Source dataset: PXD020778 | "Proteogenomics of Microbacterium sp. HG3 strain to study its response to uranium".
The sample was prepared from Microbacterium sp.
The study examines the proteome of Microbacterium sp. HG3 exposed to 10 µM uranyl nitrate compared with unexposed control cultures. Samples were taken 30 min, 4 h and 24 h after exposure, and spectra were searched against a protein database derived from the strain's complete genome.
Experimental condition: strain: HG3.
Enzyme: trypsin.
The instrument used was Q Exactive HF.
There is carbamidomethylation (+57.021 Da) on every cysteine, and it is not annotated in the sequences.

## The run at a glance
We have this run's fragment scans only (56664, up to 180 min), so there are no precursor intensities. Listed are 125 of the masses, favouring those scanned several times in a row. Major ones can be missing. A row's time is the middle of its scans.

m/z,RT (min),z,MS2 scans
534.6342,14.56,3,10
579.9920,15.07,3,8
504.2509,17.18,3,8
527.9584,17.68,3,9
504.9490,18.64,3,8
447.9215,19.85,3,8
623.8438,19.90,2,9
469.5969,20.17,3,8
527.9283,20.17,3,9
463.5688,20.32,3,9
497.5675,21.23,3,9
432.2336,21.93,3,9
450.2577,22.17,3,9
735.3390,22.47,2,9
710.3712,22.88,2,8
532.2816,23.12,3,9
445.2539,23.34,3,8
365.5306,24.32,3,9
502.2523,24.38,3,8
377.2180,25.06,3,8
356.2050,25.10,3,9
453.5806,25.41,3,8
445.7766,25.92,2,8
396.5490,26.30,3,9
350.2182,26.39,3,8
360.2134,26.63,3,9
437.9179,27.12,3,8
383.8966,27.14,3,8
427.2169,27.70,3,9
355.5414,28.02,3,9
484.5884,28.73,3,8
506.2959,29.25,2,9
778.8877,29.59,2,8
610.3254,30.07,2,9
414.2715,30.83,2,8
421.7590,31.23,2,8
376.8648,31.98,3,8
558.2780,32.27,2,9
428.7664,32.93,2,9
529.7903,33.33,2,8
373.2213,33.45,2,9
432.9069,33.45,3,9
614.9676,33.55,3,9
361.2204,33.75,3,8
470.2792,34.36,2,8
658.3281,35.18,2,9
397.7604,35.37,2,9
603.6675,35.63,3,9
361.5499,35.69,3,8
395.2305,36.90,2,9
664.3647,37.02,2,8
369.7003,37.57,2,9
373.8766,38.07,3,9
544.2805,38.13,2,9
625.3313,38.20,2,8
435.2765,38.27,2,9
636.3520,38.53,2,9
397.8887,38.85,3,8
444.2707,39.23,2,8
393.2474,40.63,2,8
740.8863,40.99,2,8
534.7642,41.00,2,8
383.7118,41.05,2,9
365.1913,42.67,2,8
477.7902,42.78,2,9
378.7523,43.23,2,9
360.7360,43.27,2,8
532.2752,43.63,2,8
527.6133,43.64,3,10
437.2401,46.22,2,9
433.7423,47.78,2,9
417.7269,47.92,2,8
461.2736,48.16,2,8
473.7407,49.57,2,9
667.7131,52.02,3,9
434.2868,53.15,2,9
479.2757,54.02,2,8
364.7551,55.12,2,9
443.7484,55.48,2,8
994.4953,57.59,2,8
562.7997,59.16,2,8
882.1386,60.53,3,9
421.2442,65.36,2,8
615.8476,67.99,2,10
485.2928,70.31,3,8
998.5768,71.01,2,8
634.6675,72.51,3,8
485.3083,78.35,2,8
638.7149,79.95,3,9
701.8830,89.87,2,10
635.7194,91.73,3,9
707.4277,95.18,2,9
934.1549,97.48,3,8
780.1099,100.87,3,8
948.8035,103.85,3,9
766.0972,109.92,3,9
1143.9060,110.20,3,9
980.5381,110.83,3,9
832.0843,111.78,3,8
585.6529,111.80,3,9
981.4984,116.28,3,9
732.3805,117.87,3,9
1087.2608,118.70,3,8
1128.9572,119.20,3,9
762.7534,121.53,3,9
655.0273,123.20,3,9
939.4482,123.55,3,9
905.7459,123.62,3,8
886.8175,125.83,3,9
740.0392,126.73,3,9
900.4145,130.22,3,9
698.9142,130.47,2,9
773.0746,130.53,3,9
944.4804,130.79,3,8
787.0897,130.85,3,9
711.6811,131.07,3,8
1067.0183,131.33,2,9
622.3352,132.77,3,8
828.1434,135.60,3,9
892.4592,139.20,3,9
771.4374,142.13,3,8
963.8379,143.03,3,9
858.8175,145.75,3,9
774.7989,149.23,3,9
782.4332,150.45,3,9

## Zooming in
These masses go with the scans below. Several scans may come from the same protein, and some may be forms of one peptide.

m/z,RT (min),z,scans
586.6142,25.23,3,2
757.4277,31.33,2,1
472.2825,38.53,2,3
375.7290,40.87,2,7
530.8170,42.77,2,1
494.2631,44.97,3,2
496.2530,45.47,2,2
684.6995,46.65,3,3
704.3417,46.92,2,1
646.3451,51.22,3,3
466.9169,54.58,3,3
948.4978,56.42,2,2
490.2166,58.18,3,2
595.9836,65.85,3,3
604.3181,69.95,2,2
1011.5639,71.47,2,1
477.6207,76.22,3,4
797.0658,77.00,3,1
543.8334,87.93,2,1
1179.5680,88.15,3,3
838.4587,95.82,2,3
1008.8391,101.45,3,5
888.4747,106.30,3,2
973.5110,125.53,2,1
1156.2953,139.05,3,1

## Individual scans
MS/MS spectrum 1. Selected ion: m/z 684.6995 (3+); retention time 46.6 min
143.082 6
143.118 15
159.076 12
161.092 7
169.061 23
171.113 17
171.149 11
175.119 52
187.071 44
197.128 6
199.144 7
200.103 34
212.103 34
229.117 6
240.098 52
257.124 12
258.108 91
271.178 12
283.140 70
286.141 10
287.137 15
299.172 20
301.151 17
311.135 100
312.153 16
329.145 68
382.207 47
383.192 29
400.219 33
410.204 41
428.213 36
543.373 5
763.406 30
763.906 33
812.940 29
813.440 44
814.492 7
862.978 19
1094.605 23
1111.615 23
Identified fragments:
175.12: y1 +R
543.37: y4 +VLR
814.49: y7 +AAE
1111.62: y10 +PAE
763.41: y14++
812.94: y15++ +V
187.07: b2 +EG
258.11: b3 +A
329.15: b4 +A
428.21: b5 +V
169.06: b2-H2O
240.10: b3-H2O
311.14: b4-H2O
410.20: b5-H2O
159.08: a2
301.15: a4
400.22: a5
143.08: int. AA
143.12: int. AV-CO
171.11: int. AV
171.15: int. VV-CO
199.14: int. VV
200.10: int. AQ
229.12: int. EV
257.12: int. QQ
287.14: int. SAQ
299.17: int. GAAV
763.91: y14++ isotope
813.44: y15++ isotope
Sequences that fit:
* EGAAVVSAQQPAEAAEVLRR	probable

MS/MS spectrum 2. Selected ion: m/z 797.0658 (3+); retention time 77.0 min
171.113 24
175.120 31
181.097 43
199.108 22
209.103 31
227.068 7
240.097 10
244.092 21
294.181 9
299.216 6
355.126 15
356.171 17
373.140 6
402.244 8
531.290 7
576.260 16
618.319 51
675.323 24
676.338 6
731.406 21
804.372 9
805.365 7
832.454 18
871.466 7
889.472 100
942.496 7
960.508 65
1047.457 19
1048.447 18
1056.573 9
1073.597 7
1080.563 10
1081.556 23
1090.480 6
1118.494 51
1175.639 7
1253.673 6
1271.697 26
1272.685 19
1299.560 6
Identified fragments:
175.12: y1 +R
402.24: y3 +NL
531.29: y4 +E
618.32: y5 +S
731.41: y6 +L
832.45: y7 +T
889.47: y8 +G
960.51: y9 +A
1073.60: y10 +L
1271.70: y12 +PT
209.10: b2 +AH
356.17: b3 +F
576.26: b5 +GY
675.32: b6 +V
804.37: b7 +E
1047.46: b9 +QD
1118.49: b10 +A
871.47: y8-H2O
942.50: y9-H2O
1056.57: y10-NH3
1253.67: y12-H2O
1299.56: b12-NH3
171.11: int. PT-CO
181.10: int. PT-H2O
199.11: int. PT
244.09: int. QD
Sequences that fit:
* AHFGYVEQDAPTLAGTLSENLR	secure

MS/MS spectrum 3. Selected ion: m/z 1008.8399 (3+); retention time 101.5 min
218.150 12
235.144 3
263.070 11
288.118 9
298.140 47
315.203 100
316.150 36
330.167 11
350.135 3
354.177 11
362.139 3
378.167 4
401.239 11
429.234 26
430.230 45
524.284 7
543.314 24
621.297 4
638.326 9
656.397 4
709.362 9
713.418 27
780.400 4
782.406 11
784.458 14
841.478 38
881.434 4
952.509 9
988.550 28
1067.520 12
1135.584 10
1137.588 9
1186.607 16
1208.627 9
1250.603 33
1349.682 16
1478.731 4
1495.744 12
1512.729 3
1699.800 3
Identified fragments: -
Sequences that fit: no confident match

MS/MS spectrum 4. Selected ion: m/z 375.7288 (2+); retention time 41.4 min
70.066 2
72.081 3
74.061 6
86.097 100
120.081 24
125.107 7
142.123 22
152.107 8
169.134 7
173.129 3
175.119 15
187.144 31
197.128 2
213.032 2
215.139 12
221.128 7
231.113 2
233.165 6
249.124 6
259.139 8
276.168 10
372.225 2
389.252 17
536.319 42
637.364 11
Identified fragments: -
Sequences that fit: unknown

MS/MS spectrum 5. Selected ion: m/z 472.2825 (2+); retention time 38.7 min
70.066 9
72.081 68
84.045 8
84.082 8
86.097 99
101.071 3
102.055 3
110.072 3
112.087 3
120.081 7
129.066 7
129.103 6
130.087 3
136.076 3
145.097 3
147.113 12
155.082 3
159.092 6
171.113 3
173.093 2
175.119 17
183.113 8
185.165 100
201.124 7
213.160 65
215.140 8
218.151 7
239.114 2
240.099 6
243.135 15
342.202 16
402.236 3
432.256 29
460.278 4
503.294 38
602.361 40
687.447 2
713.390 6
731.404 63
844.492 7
Identified fragments:
175.12: y1 +R
432.26: y4 +GSL
503.29: y5 +A
602.36: y6 +V
731.40: y7 +E
844.49: y8 +L
213.16: b2 +VL
342.20: b3 +E
713.39: y7-H2O
185.17: a2
101.07: int. AG-CO
129.07: int. AG
171.11: int. VA
183.11: int. SL-H2O
201.12: int. SL
215.14: int. LE-CO
243.14: int. LE
72.08: imm. V
84.05: imm. E-H2O
86.10: imm. L/I
102.06: imm. E
112.09: imm. R-NH3
Sequences that fit:
* VLEVAGSLR	favoured
* VLEVAASVR	outside chance
Another sequence also explains some of the peaks.

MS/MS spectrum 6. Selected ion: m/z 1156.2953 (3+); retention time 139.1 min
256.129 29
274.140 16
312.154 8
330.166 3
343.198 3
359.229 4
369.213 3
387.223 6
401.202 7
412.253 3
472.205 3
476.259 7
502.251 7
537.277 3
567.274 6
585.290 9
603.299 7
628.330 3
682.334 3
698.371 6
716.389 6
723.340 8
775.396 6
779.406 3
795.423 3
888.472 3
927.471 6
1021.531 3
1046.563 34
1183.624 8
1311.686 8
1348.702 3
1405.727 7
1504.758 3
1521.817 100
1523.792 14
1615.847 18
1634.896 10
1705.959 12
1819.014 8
Identified fragments:
537.28: y4
723.34: y6 +GE
1046.56: y9 +PLL
1183.62: y10 +H
1311.69: y12 +GA
1521.82: y14 +PL
1634.90: y15 +I
1819.01: y17 +LA
274.14: b3 +TTA
387.22: b4 +I
502.25: b5 +D
603.30: b6 +T
716.39: b7 +L
256.13: b3-H2O
369.21: b4-H2O
585.29: b6-H2O
698.37: b7-H2O
927.47: b9-H2O
359.23: a4
312.15: int. IDT-H2O
330.17: int. IDT
343.20: int. TLQ
401.20: int. TAID
412.25: int. QVLA
476.26: int. PLGAH
Sequences that fit:
* TTAIDTLQTIFSEQVLAIPLGAHPLLGEFNTR	probable

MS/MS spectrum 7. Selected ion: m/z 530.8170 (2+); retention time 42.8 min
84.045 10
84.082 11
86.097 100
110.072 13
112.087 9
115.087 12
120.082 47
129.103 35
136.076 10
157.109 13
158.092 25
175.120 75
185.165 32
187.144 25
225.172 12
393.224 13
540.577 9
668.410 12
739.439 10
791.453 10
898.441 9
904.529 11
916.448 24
Identified fragments:
175.12: y1 +R
393.22: y3 +AF
791.45: y7
904.53: y8 +L
668.41: b6
739.44: b7 +A
157.11: y1-H2O
158.09: y1-NH3
84.05: imm. E-H2O
86.10: imm. L/I
112.09: imm. R-NH3
120.08: imm. F
Sequences that fit:
* RLLGVEAFR	secure

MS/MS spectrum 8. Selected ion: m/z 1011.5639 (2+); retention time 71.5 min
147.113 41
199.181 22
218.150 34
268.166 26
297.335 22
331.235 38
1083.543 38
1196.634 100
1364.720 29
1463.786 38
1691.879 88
Identified fragments:
147.11: y1 +K
218.15: y2 +A
331.24: y3 +L
1083.54: b11
1196.63: b12 +L
1364.72: b14 +PA
1463.79: b15 +V
199.18: a2
268.17: int. PAV
Sequences that fit:
* ILGAAAEEGRDLPAVVELAK	probable

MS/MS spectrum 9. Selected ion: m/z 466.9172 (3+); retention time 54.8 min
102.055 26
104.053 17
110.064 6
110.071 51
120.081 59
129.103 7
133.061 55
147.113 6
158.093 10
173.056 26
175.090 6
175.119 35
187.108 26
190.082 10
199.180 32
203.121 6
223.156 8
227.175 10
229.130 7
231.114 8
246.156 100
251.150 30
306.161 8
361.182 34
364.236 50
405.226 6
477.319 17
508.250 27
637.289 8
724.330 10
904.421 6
Identified fragments:
175.12: y1 +R
246.16: y2 +A
361.18: y3 +D
508.25: y4 +F
637.29: y5 +E
724.33: y6 +S
227.18: b2 +IL
364.24: b3 +H
477.32: b4 +L
158.09: y1-NH3
229.13: y2-NH3
904.42: y8-H2O
199.18: a2
223.16: int. LH-CO
251.15: int. LH
102.06: imm. E
110.07: imm. H
120.08: imm. F
Sequences that fit:
* ILHLPTSEFDAR	secure

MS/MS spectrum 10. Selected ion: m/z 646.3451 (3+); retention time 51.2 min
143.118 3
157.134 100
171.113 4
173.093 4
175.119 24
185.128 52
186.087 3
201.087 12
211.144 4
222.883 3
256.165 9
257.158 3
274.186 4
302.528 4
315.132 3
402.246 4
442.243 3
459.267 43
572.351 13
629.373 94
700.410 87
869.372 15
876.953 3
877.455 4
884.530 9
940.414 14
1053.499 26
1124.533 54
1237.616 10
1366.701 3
Identified fragments:
175.12: y1 +R
274.19: y2 +V
402.25: y3 +Q
459.27: y4 +G
572.35: y5 +L
629.37: y6 +G
700.41: y7 +A
884.53: y9 +AI
876.95: y17++
185.13: b2 +AL
256.17: b3 +A
1053.50: b10
1124.53: b11 +A
1237.62: b12 +I
257.16: y2-NH3
442.24: y4-NH3
157.13: a2
143.12: int. GL-CO
171.11: int. GL
173.09: int. AE-CO
186.09: int. GQ
201.09: int. AE
315.13: int. AEN
877.46: y17++ isotope
Sequences that fit:
* ALAENPRDADAIAGLGQVR	favoured
* ALAENPRDADALAGLGQVR	outside chance
The sequence fits with Ile and with Leu.

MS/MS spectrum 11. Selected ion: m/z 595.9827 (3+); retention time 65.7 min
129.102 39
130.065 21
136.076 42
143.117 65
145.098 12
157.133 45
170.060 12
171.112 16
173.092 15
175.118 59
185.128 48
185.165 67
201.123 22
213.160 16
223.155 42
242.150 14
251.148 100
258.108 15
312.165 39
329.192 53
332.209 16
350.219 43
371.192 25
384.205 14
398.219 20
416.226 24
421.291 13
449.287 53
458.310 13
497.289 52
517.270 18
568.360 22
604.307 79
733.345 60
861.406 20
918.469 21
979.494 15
Identified fragments:
175.12: y1 +R
329.19: y3 +PG
416.23: y4 +S
517.27: y5 +T
604.31: y6 +S
733.35: y7 +E
861.41: y8 +Q
185.13: b2 +IA
371.19: b4 +AD
312.17: y3-NH3
398.22: y4-H2O
157.13: a2
242.15: int. AGL
258.11: int. AAD
Sequences that fit:
* IAADIVTAGLQESTSPGR	secure

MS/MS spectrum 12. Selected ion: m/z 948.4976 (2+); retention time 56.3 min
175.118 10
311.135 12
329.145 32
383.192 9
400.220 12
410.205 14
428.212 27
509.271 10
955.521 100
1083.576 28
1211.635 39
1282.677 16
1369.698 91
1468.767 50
Compared with scan 1, this peptide measures about 156.10 Da lighter. The peaks in common include that scan's b4, b5 and y1. Moved by the same mass: that scan's y10 to 955.52 (y9 here).
Identified fragments:
175.12: y1 +R
955.52: y9
1083.58: y10 +Q
1211.64: y11 +Q
1282.68: y12 +A
1369.70: y13 +S
1468.77: y14 +V
329.15: b4
428.21: b5 +V
311.14: b4-H2O
410.21: b5-H2O
509.27: b6-H2O
400.22: a5
Sequences that fit:
* EGAAVVSAQQPAEAAEVLR	probable

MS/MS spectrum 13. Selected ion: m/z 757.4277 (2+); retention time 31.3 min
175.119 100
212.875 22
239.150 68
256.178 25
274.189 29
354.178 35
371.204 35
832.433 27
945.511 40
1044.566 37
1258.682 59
Identified fragments:
175.12: y1 +R
832.43: y8
945.51: y9 +I
1044.57: y10 +V
1258.68: y12 +DV
256.18: b2 +VR
371.20: b3 +D
239.15: b2-NH3
354.18: b3-NH3
Sequences that fit:
* VRDVVINTAISGNR	favoured
* VRDVVLNTAISGNR	outside chance
The sequence fits with Ile and with Leu.

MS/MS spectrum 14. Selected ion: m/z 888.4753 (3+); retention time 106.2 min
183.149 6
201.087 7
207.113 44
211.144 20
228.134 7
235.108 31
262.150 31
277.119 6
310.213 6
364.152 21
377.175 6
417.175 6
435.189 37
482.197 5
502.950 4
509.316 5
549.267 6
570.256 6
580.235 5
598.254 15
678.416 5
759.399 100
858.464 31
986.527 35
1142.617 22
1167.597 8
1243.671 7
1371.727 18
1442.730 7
Identified fragments:
262.15: y2 +SR
377.18: y3 +D
549.27: y5 +TA
759.40: y7 +PL
858.46: y8 +V
986.53: y9 +Q
235.11: b2 +SF
364.15: b3 +E
435.19: b4 +A
598.25: b5 +Y
417.18: b4-H2O
580.24: b5-H2O
207.11: a2
570.26: a5
183.15: int. PL-CO
201.09: int. EA
211.14: int. PL
228.13: int. VQ
277.12: int. FE
310.21: int. VPL
Sequences that fit:
* SFEAYPSLVAVAGAKSVQVPLTADSR	probable

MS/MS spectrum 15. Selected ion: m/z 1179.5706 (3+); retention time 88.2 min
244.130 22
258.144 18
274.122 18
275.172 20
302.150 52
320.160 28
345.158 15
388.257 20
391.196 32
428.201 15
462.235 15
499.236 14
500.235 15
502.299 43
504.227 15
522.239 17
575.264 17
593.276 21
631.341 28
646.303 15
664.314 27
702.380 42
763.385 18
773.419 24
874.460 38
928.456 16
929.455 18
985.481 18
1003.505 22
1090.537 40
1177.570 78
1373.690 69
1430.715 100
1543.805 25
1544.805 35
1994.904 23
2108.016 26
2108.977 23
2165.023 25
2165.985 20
Identified fragments:
275.17: y2 +QK
388.26: y3 +L
502.30: y4 +N
631.34: y5 +E
702.38: y6 +A
773.42: y7 +A
874.46: y8 +T
1003.51: y9 +E
1090.54: y10 +S
1177.57: y11 +S
1373.69: y13 +PV
1430.72: y14 +G
1543.81: y15 +L
320.16: b3 +FTA
391.20: b4 +A
522.24: b5 +M
593.28: b6 +A
664.31: b7 +A
763.39: b8 +V
258.14: y2-NH3
302.15: b3-H2O
504.23: b5-H2O
575.26: b6-H2O
646.30: b7-H2O
244.13: int. TAA
274.12: int. AAM
345.16: int. AAMA
500.24: int. PVSSE
1544.81: y15 isotope
Sequences that fit:
* FTAAMAAVEATDPMRDDTVLGPVSSETAAENLQK	secure

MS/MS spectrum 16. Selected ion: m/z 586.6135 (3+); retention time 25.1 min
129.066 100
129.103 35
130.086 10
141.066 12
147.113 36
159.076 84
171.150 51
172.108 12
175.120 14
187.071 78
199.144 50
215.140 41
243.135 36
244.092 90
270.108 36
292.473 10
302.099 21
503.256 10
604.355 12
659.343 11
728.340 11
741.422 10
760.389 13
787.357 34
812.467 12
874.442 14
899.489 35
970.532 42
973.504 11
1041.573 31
Identified fragments:
147.11: y1 +K
604.36: y6
741.42: y7 +H
812.47: y8 +A
899.49: y9 +S
970.53: y10 +A
1041.57: y11 +A
129.07: b2 +GA
244.09: b3 +D
129.10: y1-H2O
130.09: y1-NH3
302.10: int. DAD
Sequences that fit:
* GADADADTAASAHLASSVK	secure

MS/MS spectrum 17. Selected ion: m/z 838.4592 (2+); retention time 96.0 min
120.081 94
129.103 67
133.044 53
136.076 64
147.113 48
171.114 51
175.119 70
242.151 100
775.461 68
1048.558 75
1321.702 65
Identified fragments:
147.11: y1 +K
775.46: y7
1048.56: y10 +DGT
1321.70: y12 +CL
171.11: b2 +GI
242.15: b3 +A
129.10: y1-H2O
120.08: imm. F
133.04: imm. C(cam)
Sequences that fit:
* GIALCLDGTPTVFLAK	probable

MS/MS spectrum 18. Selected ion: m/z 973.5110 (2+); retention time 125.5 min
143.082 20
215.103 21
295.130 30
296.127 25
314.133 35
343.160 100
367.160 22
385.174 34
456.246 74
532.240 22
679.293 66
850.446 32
Identified fragments:
295.13: y2 +FE
679.29: y6
215.10: b2 +DV
343.16: b3 +Q
456.25: b4 +L
296.13: int. PDT-H2O
314.13: int. PDT
385.17: int. PDTA
532.24: int. PDTAF
Sequences that fit:
* DVQLVQTGVITLPDTAFE	probable

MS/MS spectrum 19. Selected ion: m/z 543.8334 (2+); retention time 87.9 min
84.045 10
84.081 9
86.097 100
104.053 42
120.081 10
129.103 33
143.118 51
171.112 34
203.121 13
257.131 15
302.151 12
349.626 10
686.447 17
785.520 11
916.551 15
Identified fragments:
686.45: y6
785.52: y7 +V
916.55: y8 +M
171.11: b2 +VA
302.15: b3 +M
129.10: y1-H2O
143.12: a2
84.05: imm. E-H2O
84.08: imm. K-NH3
86.10: imm. L/I
104.05: imm. M
Sequences that fit:
* VAMVLAILEK	probable

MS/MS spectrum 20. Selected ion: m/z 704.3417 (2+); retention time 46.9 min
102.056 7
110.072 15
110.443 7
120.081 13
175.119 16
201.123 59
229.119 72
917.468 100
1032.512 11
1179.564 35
Identified fragments:
175.12: y1 +R
917.47: y8
1179.56: y10 +FD
229.12: b2 +VE
201.12: a2
102.06: imm. E
120.08: imm. F
Sequences that fit:
* VEFDPTQTVSER	probable

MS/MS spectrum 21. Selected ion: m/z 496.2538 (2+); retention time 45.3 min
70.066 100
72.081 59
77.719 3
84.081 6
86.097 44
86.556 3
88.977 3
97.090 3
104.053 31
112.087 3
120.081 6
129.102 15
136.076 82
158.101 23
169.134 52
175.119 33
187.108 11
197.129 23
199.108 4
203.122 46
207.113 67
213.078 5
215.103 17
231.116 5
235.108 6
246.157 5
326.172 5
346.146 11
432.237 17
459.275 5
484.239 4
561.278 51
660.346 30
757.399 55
Identified fragments:
175.12: y1 +R
246.16: y2 +A
432.24: y3 +W
561.28: y4 +E
660.35: y5 +V
757.40: y6 +P
235.11: b2 +AY
207.11: a2
169.13: int. PV-CO
197.13: int. PV
326.17: int. PVE
70.07: imm. P
72.08: imm. V
112.09: imm. R-NH3
136.08: imm. Y
Sequences that fit:
* AYPVEWAR	secure

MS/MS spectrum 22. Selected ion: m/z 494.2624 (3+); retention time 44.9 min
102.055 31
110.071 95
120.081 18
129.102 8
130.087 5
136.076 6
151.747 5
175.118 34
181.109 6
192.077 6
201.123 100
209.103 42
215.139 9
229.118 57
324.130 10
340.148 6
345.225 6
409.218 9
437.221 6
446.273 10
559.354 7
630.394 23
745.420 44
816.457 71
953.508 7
Identified fragments:
175.12: y1 +R
345.23: y3 +AV
446.27: y4 +T
559.35: y5 +L
630.39: y6 +A
745.42: y7 +D
816.46: y8 +A
953.51: y9 +H
229.12: b2 +VE
201.12: a2
181.11: int. AH-CO
209.10: int. AH
215.14: int. LT
324.13: int. DAH
102.06: imm. E
110.07: imm. H
Sequences that fit:
* VELDAHADALTAVR	secure

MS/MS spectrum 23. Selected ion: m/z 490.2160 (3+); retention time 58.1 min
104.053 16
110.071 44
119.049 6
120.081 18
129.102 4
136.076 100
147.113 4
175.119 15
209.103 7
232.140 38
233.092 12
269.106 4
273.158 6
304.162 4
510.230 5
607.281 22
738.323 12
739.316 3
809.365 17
Identified fragments:
175.12: y1 +R
232.14: y2 +G
510.23: y4 +YD
607.28: y5 +P
738.32: y6 +M
809.37: y7 +A
209.10: int. HA
269.11: int. MH
104.05: imm. M
110.07: imm. H
136.08: imm. Y
Sequences that fit:
* YDLMHAMPYDGR	secure

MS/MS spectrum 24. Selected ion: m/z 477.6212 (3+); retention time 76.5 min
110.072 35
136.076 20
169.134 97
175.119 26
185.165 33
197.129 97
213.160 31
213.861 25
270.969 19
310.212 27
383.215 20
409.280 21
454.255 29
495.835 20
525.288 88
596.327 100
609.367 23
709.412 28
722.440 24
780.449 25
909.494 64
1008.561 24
Identified fragments:
175.12: y1 +R
383.22: y3 +HA
454.26: y4 +A
525.29: y5 +A
596.33: y6 +A
709.41: y7 +L
780.45: y8 +A
909.49: y9 +E
1008.56: y10 +V
310.21: b3 +IPV
722.44: b7
169.13: int. PV-CO
185.17: int. VI-CO
197.13: int. PV
213.16: int. VI
409.28: int. PVIV
110.07: imm. H
Sequences that fit:
* IPVIVEALAAAHAR	secure

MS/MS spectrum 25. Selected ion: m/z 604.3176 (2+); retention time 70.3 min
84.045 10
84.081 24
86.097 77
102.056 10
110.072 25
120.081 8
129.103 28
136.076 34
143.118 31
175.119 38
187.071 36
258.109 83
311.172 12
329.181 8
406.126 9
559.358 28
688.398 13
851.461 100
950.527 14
Identified fragments:
175.12: y1 +R
559.36: y5
688.40: y6 +E
851.46: y7 +Y
950.53: y8 +V
187.07: b2 +AD
258.11: b3 +A
84.05: imm. E-H2O
86.10: imm. L/I
102.06: imm. E
136.08: imm. Y
Sequences that fit:
* ADAVYEALLSR	secure

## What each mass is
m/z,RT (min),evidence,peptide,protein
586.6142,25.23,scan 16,GADADADTAASAHLASSVK,-
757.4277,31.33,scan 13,VRDVVINTAISGNR (I or L uncertain),SGNH/GDSL hydrolase family protein (A0AAD3WZN1)
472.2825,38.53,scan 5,VLEVAGSLR (uncertain),-
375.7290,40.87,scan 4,no label,-
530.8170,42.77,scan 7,RLLGVEAFR,-
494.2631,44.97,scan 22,VELDAHADALTAVR,-
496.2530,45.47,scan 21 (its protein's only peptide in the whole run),AYPVEWAR,Cytochrome b561 bacterial/Ni-hydrogenase domain-containing protein (A0A147EXA7) (rests on one peptide)
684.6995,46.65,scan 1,EGAAVVSAQQPAEAAEVLRR,tetrahydrofolate synthase (A0AAD3X5H5)
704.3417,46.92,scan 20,VEFDPTQTVSER,-
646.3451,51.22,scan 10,ALAENPRDADAIAGLGQVR (I or L uncertain),-
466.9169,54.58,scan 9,ILHLPTSEFDAR,ABC transporter ATP-binding protein (A0AAJ5V975)
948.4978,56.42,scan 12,EGAAVVSAQQPAEAAEVLR,tetrahydrofolate synthase (A0AAD3X5H5)
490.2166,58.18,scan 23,YDLMHAMPYDGR,Alpha/beta fold hydrolase (A0AAJ5VE28)
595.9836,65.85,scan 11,IAADIVTAGLQESTSPGR,tetrahydrofolate synthase (A0AAD3X5H5)
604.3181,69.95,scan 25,ADAVYEALLSR,tetrahydrofolate synthase (A0AAD3X5H5)
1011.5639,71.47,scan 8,ILGAAAEEGRDLPAVVELAK,-
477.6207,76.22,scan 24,IPVIVEALAAAHAR,proB
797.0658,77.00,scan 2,AHFGYVEQDAPTLAGTLSENLR,a variant or close relative of ABC transporter ATP-binding protein (A0AAJ5V975)
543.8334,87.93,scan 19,VAMVLAILEK,-
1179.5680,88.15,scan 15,FTAAMAAVEATDPMRDDTVLGPVSSETAAENLQK,-
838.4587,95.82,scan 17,GIALCLDGTPTVFLAK,-
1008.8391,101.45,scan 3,no label,-
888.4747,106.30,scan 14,SFEAYPSLVAVAGAKSVQVPLTADSR,a variant or close relative of pat
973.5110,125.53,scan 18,DVQLVQTGVITLPDTAFE,-
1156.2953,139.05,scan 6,TTAIDTLQTIFSEQVLAIPLGAHPLLGEFNTR,-

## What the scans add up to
- Scans 1, 11, 12 and 25: 4 peptides of tetrahydrofolate synthase (F6W70_09865, A0AAD3X5H5, Microbacterium maritypicum). These scans cover residues 7-17, 199-218 and 291-308 of its 450 residues.
- Scans 2 and 9: 2 peptides of ABC transporter ATP-binding protein (PWF71_11695, A0AAJ5V975, Microbacterium maritypicum) or of its close relatives.